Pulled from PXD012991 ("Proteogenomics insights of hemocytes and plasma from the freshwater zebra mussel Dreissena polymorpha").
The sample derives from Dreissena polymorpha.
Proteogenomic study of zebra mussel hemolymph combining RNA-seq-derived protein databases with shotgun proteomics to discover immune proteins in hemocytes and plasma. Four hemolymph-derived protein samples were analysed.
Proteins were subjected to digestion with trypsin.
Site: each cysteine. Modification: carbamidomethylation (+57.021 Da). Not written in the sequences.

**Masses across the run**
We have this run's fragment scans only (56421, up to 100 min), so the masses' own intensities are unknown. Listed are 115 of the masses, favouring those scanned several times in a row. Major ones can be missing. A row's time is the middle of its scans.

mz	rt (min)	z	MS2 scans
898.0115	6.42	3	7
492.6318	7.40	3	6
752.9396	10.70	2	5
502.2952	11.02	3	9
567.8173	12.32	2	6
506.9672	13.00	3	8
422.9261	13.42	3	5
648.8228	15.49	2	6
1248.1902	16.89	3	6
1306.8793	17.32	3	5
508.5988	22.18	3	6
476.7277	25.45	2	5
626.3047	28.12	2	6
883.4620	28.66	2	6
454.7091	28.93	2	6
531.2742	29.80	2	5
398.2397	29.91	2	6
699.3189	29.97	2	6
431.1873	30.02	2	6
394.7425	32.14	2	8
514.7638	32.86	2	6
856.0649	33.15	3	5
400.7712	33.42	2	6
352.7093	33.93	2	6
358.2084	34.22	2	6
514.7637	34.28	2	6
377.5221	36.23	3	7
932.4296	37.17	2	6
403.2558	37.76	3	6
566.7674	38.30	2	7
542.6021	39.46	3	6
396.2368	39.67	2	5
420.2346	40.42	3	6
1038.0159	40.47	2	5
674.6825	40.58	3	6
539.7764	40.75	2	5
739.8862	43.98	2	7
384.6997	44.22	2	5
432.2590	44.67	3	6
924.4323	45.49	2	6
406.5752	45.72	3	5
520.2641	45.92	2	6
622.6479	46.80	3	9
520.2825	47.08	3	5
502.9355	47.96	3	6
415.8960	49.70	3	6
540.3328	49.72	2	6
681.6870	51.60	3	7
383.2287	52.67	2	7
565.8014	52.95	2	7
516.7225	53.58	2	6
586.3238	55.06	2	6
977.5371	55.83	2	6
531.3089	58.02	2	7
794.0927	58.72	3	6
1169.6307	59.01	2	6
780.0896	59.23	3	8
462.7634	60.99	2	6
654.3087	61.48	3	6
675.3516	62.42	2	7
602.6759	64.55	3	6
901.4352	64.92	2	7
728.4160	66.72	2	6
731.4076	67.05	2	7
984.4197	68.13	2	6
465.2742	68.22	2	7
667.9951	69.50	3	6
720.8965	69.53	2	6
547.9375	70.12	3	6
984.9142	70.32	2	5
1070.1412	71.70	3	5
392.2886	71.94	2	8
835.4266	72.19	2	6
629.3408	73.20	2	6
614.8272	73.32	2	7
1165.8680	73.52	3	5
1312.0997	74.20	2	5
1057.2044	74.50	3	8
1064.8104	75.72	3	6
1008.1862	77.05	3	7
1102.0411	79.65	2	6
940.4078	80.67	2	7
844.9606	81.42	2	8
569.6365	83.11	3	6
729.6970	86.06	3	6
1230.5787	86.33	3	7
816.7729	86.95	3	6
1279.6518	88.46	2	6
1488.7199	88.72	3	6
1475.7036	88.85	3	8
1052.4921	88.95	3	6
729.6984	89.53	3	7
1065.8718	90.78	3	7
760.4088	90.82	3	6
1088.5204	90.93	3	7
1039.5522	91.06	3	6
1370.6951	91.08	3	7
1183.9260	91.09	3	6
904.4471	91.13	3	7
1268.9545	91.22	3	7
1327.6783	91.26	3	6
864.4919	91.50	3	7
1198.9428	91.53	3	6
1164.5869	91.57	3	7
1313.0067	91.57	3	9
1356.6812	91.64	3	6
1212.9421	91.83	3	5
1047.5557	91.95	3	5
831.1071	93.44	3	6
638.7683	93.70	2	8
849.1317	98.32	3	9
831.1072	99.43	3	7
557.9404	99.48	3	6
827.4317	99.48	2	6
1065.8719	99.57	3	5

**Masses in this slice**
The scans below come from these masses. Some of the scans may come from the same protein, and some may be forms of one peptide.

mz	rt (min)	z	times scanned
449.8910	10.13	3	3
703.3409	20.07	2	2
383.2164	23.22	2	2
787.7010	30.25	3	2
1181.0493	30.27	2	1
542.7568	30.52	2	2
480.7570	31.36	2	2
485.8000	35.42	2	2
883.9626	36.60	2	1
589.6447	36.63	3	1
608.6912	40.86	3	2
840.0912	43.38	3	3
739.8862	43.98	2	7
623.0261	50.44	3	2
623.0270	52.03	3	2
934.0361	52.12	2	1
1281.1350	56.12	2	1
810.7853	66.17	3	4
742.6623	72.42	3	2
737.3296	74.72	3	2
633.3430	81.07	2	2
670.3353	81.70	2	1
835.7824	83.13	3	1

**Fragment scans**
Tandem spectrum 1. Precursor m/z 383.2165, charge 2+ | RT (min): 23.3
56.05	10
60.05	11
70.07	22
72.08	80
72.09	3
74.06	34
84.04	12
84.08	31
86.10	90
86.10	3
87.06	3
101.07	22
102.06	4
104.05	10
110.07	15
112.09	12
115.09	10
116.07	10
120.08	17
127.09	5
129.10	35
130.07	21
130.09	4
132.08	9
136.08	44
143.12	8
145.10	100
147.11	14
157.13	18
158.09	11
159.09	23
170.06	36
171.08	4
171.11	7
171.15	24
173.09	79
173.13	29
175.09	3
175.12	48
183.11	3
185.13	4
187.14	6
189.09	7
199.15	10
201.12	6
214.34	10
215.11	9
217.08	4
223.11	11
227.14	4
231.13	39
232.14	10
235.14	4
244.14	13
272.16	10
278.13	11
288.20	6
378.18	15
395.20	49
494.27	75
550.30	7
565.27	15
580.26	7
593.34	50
Assignments:
72.08 Imm-V
74.06 a1
112.09 Imm-R-NH3
136.08 Imm-Y
143.12 int(AV-CO)
145.10 a2
158.09 y1-NH3
171.11 int(AV)
171.15 int(VV-CO)
173.09 b2
175.12 y1
199.15 int(VV)
215.11 y2-NH3
232.14 y2
272.16 b3
378.18 y3-NH3
395.20 y3
494.27 y4
593.34 y5
Putative peptide: TAVVYGR (confident)
Protein: Transglutaminase-like domain-containing protein (DPMN_165243, A0A9D4EVQ6)

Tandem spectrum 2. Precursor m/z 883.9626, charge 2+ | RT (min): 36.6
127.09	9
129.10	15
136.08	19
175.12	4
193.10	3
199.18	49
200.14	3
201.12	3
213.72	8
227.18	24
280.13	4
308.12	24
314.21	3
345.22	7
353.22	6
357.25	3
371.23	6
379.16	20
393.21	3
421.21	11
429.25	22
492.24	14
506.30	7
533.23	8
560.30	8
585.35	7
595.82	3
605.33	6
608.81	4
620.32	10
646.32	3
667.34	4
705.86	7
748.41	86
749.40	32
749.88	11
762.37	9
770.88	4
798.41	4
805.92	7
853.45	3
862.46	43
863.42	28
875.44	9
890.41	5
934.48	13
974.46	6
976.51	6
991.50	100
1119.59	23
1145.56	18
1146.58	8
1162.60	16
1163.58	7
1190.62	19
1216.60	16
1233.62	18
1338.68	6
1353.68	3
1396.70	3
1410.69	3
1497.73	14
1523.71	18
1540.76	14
Assignments:
129.10 y1-H2O
136.08 Imm-Y
199.18 a2
201.12 int(IS)
227.18 b2
308.12 int(SGY)
314.21 b3
353.22 b4-H2O
371.23 b4
379.16 int(SGYA)
421.21 int(ISGY)
429.25 y4
585.35 y5
605.33 b6
608.81 y11-NH3²⁺
748.41 y6
762.37 y14-NH3²⁺
770.88 y14²⁺
875.44 parent-NH3²⁺
934.48 y8
974.46 y9-NH3
991.50 y9
1145.56 y10-NH3
1162.60 y10
1216.60 y11-NH3
1233.62 y11
1338.68 b12
1396.70 y12
1523.71 y14-NH3
Putative peptide: IISGYAK(carb)GADYRPGQK (probable)
Protein: Transglutaminase-like domain-containing protein (DPMN_165243, A0A9D4EVQ6)

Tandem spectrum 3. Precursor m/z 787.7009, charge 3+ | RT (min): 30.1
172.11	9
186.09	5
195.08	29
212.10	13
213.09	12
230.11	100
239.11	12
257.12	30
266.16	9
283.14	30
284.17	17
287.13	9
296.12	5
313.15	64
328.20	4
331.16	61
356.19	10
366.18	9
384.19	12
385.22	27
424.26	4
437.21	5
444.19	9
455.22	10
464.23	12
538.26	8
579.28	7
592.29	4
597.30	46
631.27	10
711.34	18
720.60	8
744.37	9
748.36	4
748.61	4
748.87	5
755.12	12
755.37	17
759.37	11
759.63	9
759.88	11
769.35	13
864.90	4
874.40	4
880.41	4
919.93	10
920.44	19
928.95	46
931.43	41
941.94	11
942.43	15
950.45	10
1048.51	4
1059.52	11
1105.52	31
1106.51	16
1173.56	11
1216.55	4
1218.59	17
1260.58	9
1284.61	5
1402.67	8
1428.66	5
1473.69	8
Assignments: -
Putative peptide: unassigned

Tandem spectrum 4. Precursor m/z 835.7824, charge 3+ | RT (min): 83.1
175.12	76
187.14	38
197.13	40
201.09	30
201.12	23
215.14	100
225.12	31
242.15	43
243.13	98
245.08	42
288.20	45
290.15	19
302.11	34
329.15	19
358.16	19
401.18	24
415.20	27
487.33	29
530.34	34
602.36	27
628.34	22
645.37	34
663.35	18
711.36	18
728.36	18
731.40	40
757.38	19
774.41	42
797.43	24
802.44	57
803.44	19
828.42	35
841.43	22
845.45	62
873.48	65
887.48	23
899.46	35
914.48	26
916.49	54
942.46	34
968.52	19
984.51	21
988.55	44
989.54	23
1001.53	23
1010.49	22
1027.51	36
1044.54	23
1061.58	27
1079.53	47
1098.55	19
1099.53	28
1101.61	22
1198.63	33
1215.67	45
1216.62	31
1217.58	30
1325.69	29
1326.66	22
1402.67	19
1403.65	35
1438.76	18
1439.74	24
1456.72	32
Assignments:
175.12 y1
215.14 a2
225.12 b2-H2O
243.13 b2
401.18 int(VWD)
415.20 int(WDL)
887.48 y7
988.55 y8
989.54 y16²⁺
1101.61 y9
1198.63 y10-NH3
1215.67 y10
Putative peptide: ELVWDLIYSK(carb)NITNEIEKVR (unlikely)
Protein: Transglutaminase-like domain-containing protein (DPMN_165243, A0A9D4EVQ6), if the peptide is right

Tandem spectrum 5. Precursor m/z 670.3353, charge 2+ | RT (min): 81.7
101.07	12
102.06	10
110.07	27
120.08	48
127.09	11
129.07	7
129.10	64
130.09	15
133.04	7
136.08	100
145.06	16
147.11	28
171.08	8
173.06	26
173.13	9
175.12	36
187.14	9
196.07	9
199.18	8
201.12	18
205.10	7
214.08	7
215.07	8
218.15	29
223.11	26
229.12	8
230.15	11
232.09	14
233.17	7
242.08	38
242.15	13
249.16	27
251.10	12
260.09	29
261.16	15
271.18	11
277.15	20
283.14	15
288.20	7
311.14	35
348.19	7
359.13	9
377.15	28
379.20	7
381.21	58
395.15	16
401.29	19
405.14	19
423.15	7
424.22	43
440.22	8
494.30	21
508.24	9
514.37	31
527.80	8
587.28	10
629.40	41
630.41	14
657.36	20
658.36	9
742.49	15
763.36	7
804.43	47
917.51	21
Assignments:
120.08 Imm-F
129.10 y1-H2O
130.09 y1-NH3
136.08 Imm-Y
145.06 a2
147.11 y1
173.06 b2
201.12 y2-NH3
218.15 y2
223.11 int(SY-CO)
232.09 a3
233.17 int(IF-CO)
242.08 b3-H2O
249.16 int(YI-CO)
251.10 int(SY)
260.09 b3
261.16 int(IF)
277.15 int(YI)
283.14 int(FY-CO)
311.14 int(FY)
348.19 int(IYA)
381.21 y3
405.14 b4-H2O
423.15 b4
424.22 int(YIF)
440.22 int(YIY)
494.30 y4
587.28 int(YIFY)
657.36 y5
804.43 y6
917.51 y7
Putative peptide: N(deam)GSYIFYIYAK (confident)
Protein: Transglutaminase-like domain-containing protein (DPMN_165243, A0A9D4EVQ6)

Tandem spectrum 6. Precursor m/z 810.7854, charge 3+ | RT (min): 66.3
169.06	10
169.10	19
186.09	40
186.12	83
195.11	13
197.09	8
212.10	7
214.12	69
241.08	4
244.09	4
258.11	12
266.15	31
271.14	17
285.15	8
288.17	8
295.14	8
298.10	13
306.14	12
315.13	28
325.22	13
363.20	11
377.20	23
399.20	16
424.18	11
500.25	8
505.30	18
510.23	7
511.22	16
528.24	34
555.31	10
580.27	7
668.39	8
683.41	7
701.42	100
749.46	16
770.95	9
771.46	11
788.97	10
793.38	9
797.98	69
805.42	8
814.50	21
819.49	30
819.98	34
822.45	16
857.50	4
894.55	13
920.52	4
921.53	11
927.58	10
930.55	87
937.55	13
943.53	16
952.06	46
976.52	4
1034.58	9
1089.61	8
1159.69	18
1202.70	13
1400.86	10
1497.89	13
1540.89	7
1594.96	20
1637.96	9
Assignments:
169.10 int(PA)
186.09 int(GQ)
186.12 a2
195.11 int(PP)
197.09 b2-NH3
214.12 b2
258.11 int(QE)
266.15 int(PPA)
271.14 b3
285.15 int(VGQ)
315.13 int(GQE)
325.22 int(PVK)
363.20 int(PPAP)
377.20 y3
399.20 b4
500.25 a5
505.30 y4
510.23 b5-H2O
511.22 b5-NH3
528.24 b5
555.31 int(PVKTE)
683.41 y6-H2O
701.42 y6
770.95 y13²⁺
771.46 y13²⁺ M+1
793.38 b8
814.50 y7
819.49 y14²⁺
819.98 y14²⁺ M+1
927.58 y8
943.53 y17-NH3²⁺
952.06 y17²⁺
1540.89 y13
1637.96 y14
Putative peptide: NVGQEPPAPPPTFK(carb)LIPVKTEK (possible)
Protein: Transglutaminase-like domain-containing protein (DPMN_165243, A0A9D4EVQ6), if the peptide is right

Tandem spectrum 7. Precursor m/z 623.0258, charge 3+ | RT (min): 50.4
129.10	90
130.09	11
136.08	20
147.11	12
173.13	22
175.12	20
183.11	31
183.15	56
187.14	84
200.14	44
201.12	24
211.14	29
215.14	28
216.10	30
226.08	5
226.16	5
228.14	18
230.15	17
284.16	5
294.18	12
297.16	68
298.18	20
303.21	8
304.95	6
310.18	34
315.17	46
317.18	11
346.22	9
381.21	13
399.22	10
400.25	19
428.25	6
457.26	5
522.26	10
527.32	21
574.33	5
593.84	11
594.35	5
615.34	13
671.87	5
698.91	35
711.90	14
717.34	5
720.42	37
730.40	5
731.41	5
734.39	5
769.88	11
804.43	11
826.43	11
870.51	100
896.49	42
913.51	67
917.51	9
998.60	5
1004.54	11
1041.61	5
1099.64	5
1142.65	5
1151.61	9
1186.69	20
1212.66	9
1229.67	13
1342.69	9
Assignments:
173.13 a2
175.12 y1
183.11 b2-H2O
201.12 b2
297.16 b3-H2O
315.17 b3
317.18 int(STK)
346.22 y2
399.22 int(PIST)
400.25 a4
428.25 b4
457.26 y7²⁺
527.32 int(PISTK)
574.33 y4
615.34 y10²⁺
711.90 y12-NH3²⁺
720.42 y12²⁺
896.49 y7-NH3
913.51 y7
1041.61 y8
1142.65 y9
1212.66 y10-NH3
1229.67 y10
Putative peptide: VTNIPISTKPIEVEK(carb)R (probable)
Protein: Transglutaminase-like domain-containing protein (DPMN_165243, A0A9D4EVQ6)

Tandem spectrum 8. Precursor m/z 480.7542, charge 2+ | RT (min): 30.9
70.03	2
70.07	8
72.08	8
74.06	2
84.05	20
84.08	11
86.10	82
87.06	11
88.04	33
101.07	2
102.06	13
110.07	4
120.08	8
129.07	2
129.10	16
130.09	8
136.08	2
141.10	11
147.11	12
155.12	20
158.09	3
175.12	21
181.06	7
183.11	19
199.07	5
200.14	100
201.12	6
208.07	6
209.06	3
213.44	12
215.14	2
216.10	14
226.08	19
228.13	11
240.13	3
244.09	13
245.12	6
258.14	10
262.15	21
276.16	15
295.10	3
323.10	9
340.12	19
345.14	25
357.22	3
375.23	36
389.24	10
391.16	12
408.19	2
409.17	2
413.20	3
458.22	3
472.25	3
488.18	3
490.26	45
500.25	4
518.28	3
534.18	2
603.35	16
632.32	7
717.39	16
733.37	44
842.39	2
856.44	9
Assignments:
74.06 Imm-T
84.05 Imm-E-H2O
84.08 Imm-K-NH3
86.10 Imm-L/I
87.06 a1
102.06 Imm-E
129.10 y1-H2O
130.09 y1-NH3
147.11 y1
200.14 a2
228.13 b2
258.14 y2-H2O
276.16 y2
345.14 int(TNE)
389.24 y3
458.22 int(ITNE)
472.25 parent-NH3²⁺
518.28 y4
632.32 y5
733.37 y6
Putative peptide: NITNEIEK (probable)
Protein: Transglutaminase-like domain-containing protein (DPMN_165243, A0A9D4EVQ6)

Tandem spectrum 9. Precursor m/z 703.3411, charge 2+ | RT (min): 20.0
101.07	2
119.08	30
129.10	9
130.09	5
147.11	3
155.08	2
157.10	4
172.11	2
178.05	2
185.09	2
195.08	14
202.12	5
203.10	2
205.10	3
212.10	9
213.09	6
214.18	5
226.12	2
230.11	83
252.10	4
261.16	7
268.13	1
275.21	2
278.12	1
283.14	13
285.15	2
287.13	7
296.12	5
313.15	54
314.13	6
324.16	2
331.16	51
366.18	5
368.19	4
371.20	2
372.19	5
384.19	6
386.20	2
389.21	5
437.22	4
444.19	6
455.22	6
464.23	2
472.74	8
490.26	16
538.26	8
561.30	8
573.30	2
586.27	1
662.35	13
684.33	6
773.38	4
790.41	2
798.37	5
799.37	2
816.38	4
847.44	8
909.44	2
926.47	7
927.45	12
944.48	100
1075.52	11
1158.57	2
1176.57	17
Assignments:
101.07 Imm-Q
129.10 y1-H2O
130.09 y1-NH3
147.11 y1
155.08 int(PG)
202.12 a2
212.10 b2-H2O
213.09 b2-NH3
230.11 b2
261.16 y2
283.14 int(PGQ)
287.13 int(GQT)
313.15 b3-H2O
314.13 b3-NH3
331.16 b3
371.20 y3-H2O
372.19 y3-NH3
384.19 int(PGQT)
389.21 y3
444.19 b4-H2O
455.22 int(PGQTA)
464.23 y9-NH3²⁺
472.74 y9²⁺
490.26 y4
538.26 y10²⁺
561.30 y5
662.35 y6
773.38 y7-NH3
790.41 y7
847.44 y8
926.47 y9-H2O
927.45 y9-NH3
944.48 y9
1075.52 y10
1176.57 y11
Putative peptide: TQTMPGQTATQNK (confident)
Protein: Transglutaminase-like domain-containing protein (DPMN_165243, A0A9D4EVQ6)

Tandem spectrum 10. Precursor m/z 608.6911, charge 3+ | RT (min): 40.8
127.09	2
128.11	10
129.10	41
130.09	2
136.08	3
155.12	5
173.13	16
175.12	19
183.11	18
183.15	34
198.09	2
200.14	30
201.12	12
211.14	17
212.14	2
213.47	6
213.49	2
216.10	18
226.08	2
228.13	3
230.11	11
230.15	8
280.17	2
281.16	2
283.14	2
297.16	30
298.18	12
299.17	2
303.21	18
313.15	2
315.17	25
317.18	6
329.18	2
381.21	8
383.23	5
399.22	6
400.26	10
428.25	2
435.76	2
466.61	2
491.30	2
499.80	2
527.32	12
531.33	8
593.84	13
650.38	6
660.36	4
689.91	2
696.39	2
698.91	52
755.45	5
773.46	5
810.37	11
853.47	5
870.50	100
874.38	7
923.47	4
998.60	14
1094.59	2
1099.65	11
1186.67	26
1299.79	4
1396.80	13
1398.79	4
Relative to scan 7, this peptide measures about 43.00 Da lighter. Recurring here: that scan's b2, b3, b4 and y1. Shifted by that mass, divided by the ion's charge: scan 7's y2 to 303.21, y4 to 531.33, y7 to 870.50, y7²⁺ to 435.76, y8 to 998.60.
Assignments:
173.13 a2
175.12 y1
183.11 b2-H2O
183.15 int(IP-CO)
198.09 int(TN-H2O)
200.14 int(NI-CO)
201.12 b2
211.14 int(IP)
212.14 int(TK-H2O)
216.10 int(TN)
228.13 int(NI)
230.15 int(TK)
280.17 int(PIS-H2O)
297.16 b3-H2O
298.18 int(PIS)
299.17 int(STK-H2O)
303.21 y2
315.17 b3
317.18 int(STK)
329.18 int(TNI)
399.22 int(PIST)
400.26 a4
428.25 b4
435.76 y7²⁺
491.30 y8-NH3²⁺
499.80 y8²⁺
527.32 int(PISTK)
531.33 y4
593.84 y10²⁺
650.38 y11²⁺
660.36 y5
689.91 y12-H2O²⁺
698.91 y12²⁺
755.45 y13²⁺
773.46 y6
853.47 y7-NH3
870.50 y7
998.60 y8
1099.65 y9
1186.67 y10
1396.80 y12
Putative peptide: VTNIPISTKPIEVEKR (confident)
Protein: Transglutaminase-like domain-containing protein (DPMN_165243, A0A9D4EVQ6)

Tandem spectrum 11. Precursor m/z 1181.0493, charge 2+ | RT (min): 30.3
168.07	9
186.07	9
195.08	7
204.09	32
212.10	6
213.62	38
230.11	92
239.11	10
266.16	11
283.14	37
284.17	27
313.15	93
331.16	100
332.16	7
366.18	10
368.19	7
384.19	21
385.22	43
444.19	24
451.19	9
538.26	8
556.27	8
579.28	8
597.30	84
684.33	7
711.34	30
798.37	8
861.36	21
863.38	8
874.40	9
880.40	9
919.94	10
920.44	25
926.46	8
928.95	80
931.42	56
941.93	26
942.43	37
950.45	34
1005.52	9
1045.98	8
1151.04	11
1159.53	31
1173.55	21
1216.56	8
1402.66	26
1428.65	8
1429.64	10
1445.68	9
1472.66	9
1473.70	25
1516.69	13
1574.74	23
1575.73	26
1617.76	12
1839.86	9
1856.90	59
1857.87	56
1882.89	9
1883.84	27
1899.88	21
Against scan 9, this peptide measures about 955.42 Da heavier. Shared peaks include scan 9's b2 and b3. Shifted by that mass: that scan's y2 to 1216.56 (y10 here), y4 to 1445.68 (y12 here), y5 to 1516.69 (y13 here), y6 to 1617.76 (y14 here), y9 to 1899.88 (y17 here).
Assignments:
212.10 b2-H2O
230.11 b2
239.11 int(TH)
266.16 y2-H2O
283.14 int(PGQ)
284.17 y2
313.15 b3-H2O
331.16 b3
368.19 y3-NH3
384.19 int(PGQT)
385.22 y3
444.19 b4-H2O
451.19 int(PDTH)
556.27 int(PGQTAT)
579.28 y5-H2O
597.30 y5
711.34 y6
874.40 y7
931.42 y8
941.93 y17-NH3²⁺
942.43 y17-NH3²⁺ M+1
950.45 y17²⁺
1216.56 y10
1428.65 y12-NH3
1445.68 y12
1516.69 y13
1617.76 y14
1882.89 y17-NH3
1899.88 y17
Putative peptide: TQTMPGQTATQNK(carb)GYNPDTHK (likely)
Protein: Transglutaminase-like domain-containing protein (DPMN_165243, A0A9D4EVQ6), if the peptide is right

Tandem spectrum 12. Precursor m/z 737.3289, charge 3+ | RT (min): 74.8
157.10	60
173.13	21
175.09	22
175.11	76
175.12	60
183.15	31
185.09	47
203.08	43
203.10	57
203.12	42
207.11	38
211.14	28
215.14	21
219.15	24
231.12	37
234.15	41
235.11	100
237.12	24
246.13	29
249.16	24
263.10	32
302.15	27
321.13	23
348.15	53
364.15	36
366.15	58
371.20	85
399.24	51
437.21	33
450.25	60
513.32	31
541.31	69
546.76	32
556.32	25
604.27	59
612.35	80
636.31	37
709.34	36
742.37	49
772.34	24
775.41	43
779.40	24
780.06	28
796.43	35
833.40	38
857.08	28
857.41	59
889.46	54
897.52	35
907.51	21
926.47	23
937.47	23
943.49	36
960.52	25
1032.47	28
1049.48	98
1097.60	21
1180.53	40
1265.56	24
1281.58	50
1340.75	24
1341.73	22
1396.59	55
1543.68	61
Assignments:
175.11 a2
185.09 b2-H2O
203.10 b2
234.15 y2
302.15 int(AMV)
348.15 b3-H2O
364.15 int(FDT)
366.15 int(YAM)
371.20 y3
437.21 b4
541.31 y5
612.35 y6
772.34 y13²⁺
775.41 y7
889.46 y8
1032.47 y9-NH3
1049.48 y9
1180.53 y10
1281.58 y11
1396.59 y12
1543.68 y13
Putative peptide: TTYAMVFDTMCNYAGLHSK (confident)
Protein: Transglutaminase-like domain-containing protein (DPMN_165243, A0A9D4EVQ6)

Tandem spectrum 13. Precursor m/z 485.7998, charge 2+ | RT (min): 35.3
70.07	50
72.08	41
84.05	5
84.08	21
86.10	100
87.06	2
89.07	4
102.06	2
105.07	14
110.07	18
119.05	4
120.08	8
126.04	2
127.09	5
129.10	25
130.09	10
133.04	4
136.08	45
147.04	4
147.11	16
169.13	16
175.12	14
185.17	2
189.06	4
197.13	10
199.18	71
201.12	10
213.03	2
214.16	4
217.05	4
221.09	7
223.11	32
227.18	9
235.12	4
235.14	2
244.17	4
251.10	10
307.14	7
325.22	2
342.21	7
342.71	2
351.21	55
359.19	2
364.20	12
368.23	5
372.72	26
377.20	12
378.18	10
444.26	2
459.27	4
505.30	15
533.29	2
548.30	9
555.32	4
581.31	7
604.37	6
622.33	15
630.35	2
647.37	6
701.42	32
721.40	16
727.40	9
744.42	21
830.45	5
Assignments:
70.07 Imm-P
72.08 Imm-V
84.05 Imm-E-H2O
84.08 Imm-K-NH3
86.10 Imm-L/I
102.06 Imm-E
129.10 y1-H2O
130.09 y1-NH3
147.11 y1
169.13 int(PV-CO)
197.13 int(PV)
199.18 a2
227.18 b2
359.19 y3-H2O
364.20 y6-NH3²⁺
368.23 int(PVK(carb))
372.72 y6²⁺
377.20 y3
548.30 y4
630.35 y5-NH3
647.37 y5
727.40 y6-NH3
744.42 y6
Putative peptide: LIPVK(carb)TEK (probable)
Protein: Transglutaminase-like domain-containing protein (DPMN_165243, A0A9D4EVQ6)

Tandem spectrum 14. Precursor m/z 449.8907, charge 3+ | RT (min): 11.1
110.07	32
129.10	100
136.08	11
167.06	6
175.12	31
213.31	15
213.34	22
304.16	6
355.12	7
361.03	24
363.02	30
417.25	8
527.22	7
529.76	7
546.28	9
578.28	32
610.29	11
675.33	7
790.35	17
Assignments:
175.12 y1
304.16 y2
417.25 y3
546.28 y4
578.28 y10-CH4SO²⁺
610.29 y10²⁺
675.33 y5
790.35 y6
Putative peptide: KPGM(ox)KDEELER (confident)
Protein: Transglutaminase-like domain-containing protein (DPMN_165243, A0A9D4EVQ6)

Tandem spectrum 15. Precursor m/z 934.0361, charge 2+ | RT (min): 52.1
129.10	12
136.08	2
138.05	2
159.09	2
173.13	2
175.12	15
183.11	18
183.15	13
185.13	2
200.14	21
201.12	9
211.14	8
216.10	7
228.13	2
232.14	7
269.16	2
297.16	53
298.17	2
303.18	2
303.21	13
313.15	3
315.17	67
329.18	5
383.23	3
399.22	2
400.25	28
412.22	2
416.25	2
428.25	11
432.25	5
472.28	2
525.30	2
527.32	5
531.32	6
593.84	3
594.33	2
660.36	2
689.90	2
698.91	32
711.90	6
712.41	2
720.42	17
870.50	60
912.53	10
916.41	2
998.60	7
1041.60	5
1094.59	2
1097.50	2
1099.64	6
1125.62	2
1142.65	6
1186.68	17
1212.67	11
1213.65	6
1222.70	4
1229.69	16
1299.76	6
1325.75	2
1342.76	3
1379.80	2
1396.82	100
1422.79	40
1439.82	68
Same neutral mass as scan 7, at another charge, but 2 min later. A modification may sit on another residue here, which would move the fragments between the two sites. Recurring here: that scan's b2, b3, b4, y1, y8, y9, y10 and y12²⁺.
Assignments:
173.13 a2
175.12 y1
183.11 b2-H2O
183.15 int(IP-CO)
200.14 int(NI-CO)
201.12 b2
211.14 int(IP)
216.10 int(TN)
228.13 int(NI)
269.16 int(K(carb)P)
297.16 b3-H2O
298.17 int(PIS)
303.21 y2
315.17 b3
329.18 int(TNI)
400.25 a4
428.25 b4
432.25 y3
525.30 b5
531.32 y4
660.36 y5
711.90 y12-NH3²⁺
720.42 y12²⁺
870.50 y7
1041.60 y8
1125.62 y9-NH3
1142.65 y9
1212.67 y10-NH3
1229.69 y10
1325.75 y11-NH3
1342.76 y11
1422.79 y12-NH3
1439.82 y12
Putative peptide: VTNIPISTK(carb)PIEVEKR (probable)
Protein: Transglutaminase-like domain-containing protein (DPMN_165243, A0A9D4EVQ6)

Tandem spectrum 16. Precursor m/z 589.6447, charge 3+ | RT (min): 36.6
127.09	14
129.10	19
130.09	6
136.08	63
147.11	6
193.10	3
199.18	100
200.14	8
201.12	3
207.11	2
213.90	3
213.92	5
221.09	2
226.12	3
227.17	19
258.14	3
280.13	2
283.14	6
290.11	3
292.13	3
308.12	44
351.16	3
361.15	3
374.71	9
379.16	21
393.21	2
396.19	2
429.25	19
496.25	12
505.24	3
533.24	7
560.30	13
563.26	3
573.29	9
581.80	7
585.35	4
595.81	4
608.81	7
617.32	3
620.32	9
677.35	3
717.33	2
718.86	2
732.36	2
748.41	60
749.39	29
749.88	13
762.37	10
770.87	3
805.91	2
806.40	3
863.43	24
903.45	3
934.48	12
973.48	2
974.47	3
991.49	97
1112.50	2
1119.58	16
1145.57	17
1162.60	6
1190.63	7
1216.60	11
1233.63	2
Same neutral mass as scan 2, in a different charge state and at about the same time. The peaks in common include scan 2's y4, y5, y6, y8, y9, y10, y11 and y14²⁺.
Assignments:
129.10 y1-H2O
130.09 y1-NH3
136.08 Imm-Y
147.11 y1
193.10 int(GY-CO)
199.18 a2
201.12 int(IS)
221.09 int(GY)
227.17 b2
258.14 y2-NH3
283.14 int(PGQ)
290.11 int(SGY-H2O)
292.13 int(GYA)
308.12 int(SGY)
374.71 y6²⁺
379.16 int(SGYA)
429.25 y4
496.25 y9²⁺
573.29 y10-NH3²⁺
581.80 y10²⁺
585.35 y5
608.81 y11-NH3²⁺
617.32 y11²⁺
748.41 y6
762.37 y14-NH3²⁺
770.87 y14²⁺
863.43 y7
934.48 y8
973.48 y9-H2O
974.47 y9-NH3
991.49 y9
1145.57 y10-NH3
1162.60 y10
1216.60 y11-NH3
1233.63 y11
Putative peptide: IISGYAK(carb)GADYRPGQK (probable)
Protein: Transglutaminase-like domain-containing protein (DPMN_165243, A0A9D4EVQ6)

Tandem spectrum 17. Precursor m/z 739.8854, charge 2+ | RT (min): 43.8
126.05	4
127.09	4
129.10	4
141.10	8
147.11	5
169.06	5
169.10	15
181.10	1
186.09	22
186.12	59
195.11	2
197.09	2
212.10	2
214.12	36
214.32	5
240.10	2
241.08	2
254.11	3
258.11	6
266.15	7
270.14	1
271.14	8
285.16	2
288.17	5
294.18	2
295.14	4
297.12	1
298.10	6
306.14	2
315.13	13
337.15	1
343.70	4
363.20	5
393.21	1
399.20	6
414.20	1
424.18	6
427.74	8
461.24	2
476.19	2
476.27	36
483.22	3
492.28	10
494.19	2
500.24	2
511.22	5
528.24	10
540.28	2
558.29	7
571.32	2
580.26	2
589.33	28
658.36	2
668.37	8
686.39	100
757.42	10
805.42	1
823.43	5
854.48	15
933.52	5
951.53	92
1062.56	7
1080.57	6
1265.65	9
Assignments:
129.10 y1-H2O
141.10 int(PA-CO)
147.11 y1
169.10 int(PA)
186.09 int(GQ)
186.12 a2
195.11 int(PP)
197.09 b2-NH3
214.12 b2
240.10 int(QE-H2O)
254.11 b3-NH3
258.11 int(QE)
266.15 int(PPA)
271.14 b3
285.16 int(VGQ)
294.18 y2
297.12 int(GQE-H2O)
315.13 int(GQE)
363.20 int(PPAP)
393.21 int(PPPT)
399.20 b4
414.20 int(VGQE)
427.74 y8²⁺
476.27 y9²⁺
492.28 y4
500.24 a5
511.22 b5-NH3
528.24 b5
540.28 int(PPPTF)
571.32 y5-H2O
589.33 y5
668.37 y6-H2O
686.39 y6
757.42 y7
854.48 y8
933.52 y9-H2O
951.53 y9
1062.56 y10-H2O
1080.57 y10
1265.65 y12
Putative peptide: NVGQEPPAPPPTFK (confident)
Protein: Transglutaminase-like domain-containing protein (DPMN_165243, A0A9D4EVQ6)

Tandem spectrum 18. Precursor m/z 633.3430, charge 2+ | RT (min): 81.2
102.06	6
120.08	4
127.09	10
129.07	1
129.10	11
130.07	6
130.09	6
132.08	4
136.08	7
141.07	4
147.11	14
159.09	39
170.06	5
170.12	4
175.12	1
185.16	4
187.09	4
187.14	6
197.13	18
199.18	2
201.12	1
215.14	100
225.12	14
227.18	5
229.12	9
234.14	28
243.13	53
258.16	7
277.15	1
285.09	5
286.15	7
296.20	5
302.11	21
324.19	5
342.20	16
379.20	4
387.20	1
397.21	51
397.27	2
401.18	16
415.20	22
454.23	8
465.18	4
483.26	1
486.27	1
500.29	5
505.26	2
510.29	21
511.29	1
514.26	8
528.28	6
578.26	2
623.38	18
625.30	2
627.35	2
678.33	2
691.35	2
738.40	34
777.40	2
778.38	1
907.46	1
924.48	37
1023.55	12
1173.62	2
Assignments:
102.06 a1
129.10 y1-H2O
130.09 y1-NH3
136.08 Imm-Y
147.11 y1
159.09 Imm-W
199.18 int(LI-CO)
201.12 int(DL-CO)
215.14 a2
225.12 b2-H2O
227.18 int(LI)
229.12 int(DL)
234.14 y2
243.13 b2
258.16 int(VW-CO)
277.15 int(IY)
286.15 int(VW)
302.11 int(WD)
324.19 b3-H2O
342.20 b3
379.20 y3-H2O
397.21 y3
401.18 int(VWD)
415.20 int(WDL)
454.23 y7-NH3²⁺
500.29 a4
505.26 int(DLIY)
510.29 y4
514.26 int(LVWD)
528.28 b4
623.38 y5
625.30 b5-H2O
738.40 y6
907.46 y7-NH3
924.48 y7
1023.55 y8
Putative peptide: ELVWDLIYSK (confident)
Protein: Transglutaminase-like domain-containing protein (DPMN_165243, A0A9D4EVQ6)

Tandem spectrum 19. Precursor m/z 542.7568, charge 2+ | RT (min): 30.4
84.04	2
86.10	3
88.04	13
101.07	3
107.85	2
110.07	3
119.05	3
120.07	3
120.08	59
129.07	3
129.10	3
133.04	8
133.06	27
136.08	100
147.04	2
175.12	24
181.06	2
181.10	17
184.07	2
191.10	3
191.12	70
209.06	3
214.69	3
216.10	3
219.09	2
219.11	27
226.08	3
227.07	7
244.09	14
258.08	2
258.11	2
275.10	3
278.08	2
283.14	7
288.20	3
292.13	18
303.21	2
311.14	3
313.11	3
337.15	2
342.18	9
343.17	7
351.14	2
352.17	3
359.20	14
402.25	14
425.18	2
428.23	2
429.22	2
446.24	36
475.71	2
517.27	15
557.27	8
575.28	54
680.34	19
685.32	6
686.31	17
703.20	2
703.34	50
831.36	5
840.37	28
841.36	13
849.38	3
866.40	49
Assignments:
84.04 Imm-E-H2O
101.07 Imm-Q
120.08 Imm-F
136.08 Imm-Y
175.12 y1
191.12 a2
219.11 b2
258.11 int(QE)
283.14 int(FY-CO)
292.13 int(YQ)
311.14 int(FY)
342.18 y3-NH3
343.17 y6-H2O²⁺
352.17 y6²⁺
359.20 y3
428.23 y4-H2O
446.24 y4
557.27 y5-H2O
575.28 y5
685.32 y6-H2O
686.31 y6-NH3
703.34 y6
849.38 y7-NH3
866.40 y7
Putative peptide: AFYQESPSR (confident)
Protein: Transglutaminase-like domain-containing protein (DPMN_165243, A0A9D4EVQ6)
Looks chimeric with: DQCYDNIR, charge 2, m/z 542.23; its peaks: b2 244.09, y2 288.20, y3 402.25, y4 517.27, y5 680.34, y6 840.37

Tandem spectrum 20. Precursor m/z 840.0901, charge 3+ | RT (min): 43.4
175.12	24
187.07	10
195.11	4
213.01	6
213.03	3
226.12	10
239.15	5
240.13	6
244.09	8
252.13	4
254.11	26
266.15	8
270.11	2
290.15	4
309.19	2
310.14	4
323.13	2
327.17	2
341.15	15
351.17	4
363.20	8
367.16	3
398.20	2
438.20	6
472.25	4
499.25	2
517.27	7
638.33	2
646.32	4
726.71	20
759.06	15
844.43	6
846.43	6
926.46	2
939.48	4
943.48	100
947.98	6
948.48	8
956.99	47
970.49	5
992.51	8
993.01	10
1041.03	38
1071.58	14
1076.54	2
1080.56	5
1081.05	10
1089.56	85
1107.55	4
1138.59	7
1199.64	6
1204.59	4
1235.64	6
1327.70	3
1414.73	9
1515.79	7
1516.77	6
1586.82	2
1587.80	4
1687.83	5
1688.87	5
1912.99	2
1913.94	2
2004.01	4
Assignments:
175.12 y1
187.07 b2
195.11 int(PP)
226.12 int(PQ)
244.09 b3
252.13 int(GPP)
266.15 int(PPA)
290.15 y2
323.13 b4-H2O
327.17 int(PQT)
341.15 b4
363.20 int(PPPA)
398.20 int(APQT)
438.20 b5
472.25 y8²⁺
499.25 int(PQTAT)
517.27 y4
646.32 y5
759.06 y21³⁺
844.43 y15²⁺
846.43 y7
926.46 y8-NH3
943.48 y8
947.98 y17-H2O²⁺
948.48 y17-NH3²⁺
956.99 y17²⁺
992.51 y18²⁺
993.01 y18²⁺ M+1
1041.03 y19²⁺
1071.58 y9
1080.56 y20-H2O²⁺
1081.05 y20-NH3²⁺
1089.56 y20²⁺
1199.64 y10
1327.70 y11
1414.73 y12
1515.79 y13
1586.82 y14
1912.99 y17
Putative peptide: DAGPPPAPQTATSQQKPSLENIDR (confident)
Protein: Transglutaminase-like domain-containing protein (DPMN_165243, A0A9D4EVQ6)

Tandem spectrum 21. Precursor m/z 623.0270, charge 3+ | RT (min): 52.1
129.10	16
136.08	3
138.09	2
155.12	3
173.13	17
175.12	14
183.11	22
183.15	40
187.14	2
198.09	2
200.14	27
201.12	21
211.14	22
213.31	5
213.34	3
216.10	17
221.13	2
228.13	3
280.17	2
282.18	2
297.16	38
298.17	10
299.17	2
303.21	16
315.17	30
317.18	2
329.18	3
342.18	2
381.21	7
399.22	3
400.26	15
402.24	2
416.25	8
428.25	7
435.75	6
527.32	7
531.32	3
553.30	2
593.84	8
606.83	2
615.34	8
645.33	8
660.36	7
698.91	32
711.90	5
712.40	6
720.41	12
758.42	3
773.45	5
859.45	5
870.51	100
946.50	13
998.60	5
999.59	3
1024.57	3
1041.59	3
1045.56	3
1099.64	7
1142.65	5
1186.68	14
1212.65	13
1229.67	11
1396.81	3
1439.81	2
Same neutral mass as scan 15, in a different charge state and at about the same time. The peaks in common include scan 15's y4, y5, y7, y8, y9, y10, y12 and y12²⁺.
Assignments:
173.13 a2
175.12 y1
183.11 b2-H2O
183.15 int(IP-CO)
198.09 int(TN-H2O)
200.14 int(NI-CO)
201.12 b2
211.14 int(IP)
216.10 int(TN)
228.13 int(NI)
280.17 int(PIS-H2O)
297.16 b3-H2O
298.17 int(PIS)
303.21 y2
315.17 b3
329.18 int(TNI)
399.22 int(PIST)
400.26 a4
428.25 b4
435.75 y7²⁺
531.32 y4
606.83 y10-NH3²⁺
615.34 y10²⁺
660.36 y5
711.90 y12-NH3²⁺
720.41 y12²⁺
773.45 y6
870.51 y7
1024.57 y8-NH3
1041.59 y8
1142.65 y9
1212.65 y10-NH3
1229.67 y10
1439.81 y12
Putative peptide: VTNIPISTK(carb)PIEVEKR (probable)
Protein: Transglutaminase-like domain-containing protein (DPMN_165243, A0A9D4EVQ6)

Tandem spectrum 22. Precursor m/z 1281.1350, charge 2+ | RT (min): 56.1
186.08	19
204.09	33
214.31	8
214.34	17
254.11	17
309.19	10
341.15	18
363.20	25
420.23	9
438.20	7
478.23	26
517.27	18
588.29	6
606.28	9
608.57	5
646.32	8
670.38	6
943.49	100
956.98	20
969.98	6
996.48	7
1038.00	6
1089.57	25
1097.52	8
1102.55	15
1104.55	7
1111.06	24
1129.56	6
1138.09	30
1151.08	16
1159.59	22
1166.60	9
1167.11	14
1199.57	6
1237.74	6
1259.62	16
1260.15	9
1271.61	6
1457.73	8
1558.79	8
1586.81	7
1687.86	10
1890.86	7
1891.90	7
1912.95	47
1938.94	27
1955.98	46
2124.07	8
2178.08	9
Assignments:
341.15 b4
363.20 int(PPPA)
438.20 b5
517.27 y4
588.29 b7-H2O
606.28 b7
646.32 y5
943.49 y8
969.98 y17-NH3²⁺
1102.55 y20-NH3²⁺
1104.55 b12
1111.06 y20²⁺
1151.08 y21-NH3²⁺
1159.59 y21²⁺
1457.73 y12
1558.79 y13
1938.94 y17-NH3
1955.98 y17
2124.07 y19
Putative peptide: DAGPPPAPQTATSQQK(carb)PSLENIDR (unlikely)
Protein: Transglutaminase-like domain-containing protein (DPMN_165243, A0A9D4EVQ6), if the peptide is right

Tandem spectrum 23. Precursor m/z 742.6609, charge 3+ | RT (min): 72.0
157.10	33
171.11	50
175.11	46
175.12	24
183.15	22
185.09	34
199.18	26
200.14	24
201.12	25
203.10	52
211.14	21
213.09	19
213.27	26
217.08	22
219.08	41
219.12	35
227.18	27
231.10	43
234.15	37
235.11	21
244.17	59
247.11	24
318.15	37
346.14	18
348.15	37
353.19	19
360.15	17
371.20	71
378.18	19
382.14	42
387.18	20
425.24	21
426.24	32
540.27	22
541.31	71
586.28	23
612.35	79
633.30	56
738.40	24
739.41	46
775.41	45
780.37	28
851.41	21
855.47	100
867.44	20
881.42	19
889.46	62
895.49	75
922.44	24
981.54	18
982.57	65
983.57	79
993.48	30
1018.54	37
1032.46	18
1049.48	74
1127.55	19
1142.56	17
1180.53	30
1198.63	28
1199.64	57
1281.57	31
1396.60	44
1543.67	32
Relative to scan 12, this peptide measures about 16.00 Da heavier. Recurring here: scan 12's y6, y7, y8, y9, y10, y11, y12 and y13.
Assignments:
175.11 a2
185.09 b2-H2O
203.10 b2
234.15 y2
318.15 int(AM(ox)V)
348.15 b3-H2O
353.19 y3-H2O
371.20 y3
382.14 int(YAM(ox))
541.31 y5
612.35 y6
775.41 y7
889.46 y8
1032.46 y9-NH3
1049.48 y9
1180.53 y10
1281.57 y11
1396.60 y12
1543.67 y13
Putative peptide: TTYAM(ox)VFDTMCNYAGLHSK (confident)
Protein: Transglutaminase-like domain-containing protein (DPMN_165243, A0A9D4EVQ6)

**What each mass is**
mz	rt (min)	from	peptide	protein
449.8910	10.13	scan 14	KPGM(ox)KDEELER	Transglutaminase-like domain-containing protein (A0A9D4EVQ6)
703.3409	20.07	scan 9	TQTMPGQTATQNK	Transglutaminase-like domain-containing protein (A0A9D4EVQ6)
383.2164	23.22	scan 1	TAVVYGR	Transglutaminase-like domain-containing protein (A0A9D4EVQ6)
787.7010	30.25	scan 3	unlabelled	-
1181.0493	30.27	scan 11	TQTMPGQTATQNK(carb)GYNPDTHK (uncertain)	Transglutaminase-like domain-containing protein (A0A9D4EVQ6), if the peptide is right
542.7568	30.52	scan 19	AFYQESPSR	Transglutaminase-like domain-containing protein (A0A9D4EVQ6)
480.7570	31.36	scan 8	NITNEIEK	Transglutaminase-like domain-containing protein (A0A9D4EVQ6)
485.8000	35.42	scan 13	LIPVK(carb)TEK	Transglutaminase-like domain-containing protein (A0A9D4EVQ6)
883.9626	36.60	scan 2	IISGYAK(carb)GADYRPGQK	Transglutaminase-like domain-containing protein (A0A9D4EVQ6)
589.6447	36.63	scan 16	IISGYAK(carb)GADYRPGQK	Transglutaminase-like domain-containing protein (A0A9D4EVQ6)
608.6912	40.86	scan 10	VTNIPISTKPIEVEKR	Transglutaminase-like domain-containing protein (A0A9D4EVQ6)
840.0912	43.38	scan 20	DAGPPPAPQTATSQQKPSLENIDR	Transglutaminase-like domain-containing protein (A0A9D4EVQ6)
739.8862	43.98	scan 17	NVGQEPPAPPPTFK	Transglutaminase-like domain-containing protein (A0A9D4EVQ6)
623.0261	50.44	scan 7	VTNIPISTKPIEVEK(carb)R	Transglutaminase-like domain-containing protein (A0A9D4EVQ6)
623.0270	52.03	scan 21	VTNIPISTK(carb)PIEVEKR	Transglutaminase-like domain-containing protein (A0A9D4EVQ6)
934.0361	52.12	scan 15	VTNIPISTK(carb)PIEVEKR	Transglutaminase-like domain-containing protein (A0A9D4EVQ6)
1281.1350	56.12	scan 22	DAGPPPAPQTATSQQK(carb)PSLENIDR (only a guess)	Transglutaminase-like domain-containing protein (A0A9D4EVQ6), if the peptide is right
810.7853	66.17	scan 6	NVGQEPPAPPPTFK(carb)LIPVKTEK (only a guess)	Transglutaminase-like domain-containing protein (A0A9D4EVQ6), if the peptide is right
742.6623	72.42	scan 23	TTYAM(ox)VFDTMCNYAGLHSK	Transglutaminase-like domain-containing protein (A0A9D4EVQ6)
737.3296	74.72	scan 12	TTYAMVFDTMCNYAGLHSK	Transglutaminase-like domain-containing protein (A0A9D4EVQ6)
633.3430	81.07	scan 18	ELVWDLIYSK	Transglutaminase-like domain-containing protein (A0A9D4EVQ6)
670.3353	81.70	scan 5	N(deam)GSYIFYIYAK	Transglutaminase-like domain-containing protein (A0A9D4EVQ6)
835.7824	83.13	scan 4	ELVWDLIYSK(carb)NITNEIEKVR (only a guess)	Transglutaminase-like domain-containing protein (A0A9D4EVQ6), if the peptide is right

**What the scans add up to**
- Scans 1, 2, 5, 7, 8, 9, 10, 12, 13, 14, 15, 16, 17, 18, 19, 20, 21 and 23: 13 peptides of Transglutaminase-like domain-containing protein (DPMN_165243, A0A9D4EVQ6). These scans cover residues 407-417, 475-496, 580-641, 664-681, 719-753, 855-861 and 919-929 of its 1299 residues. Scans 4, 6, 11 and 22 may belong here too.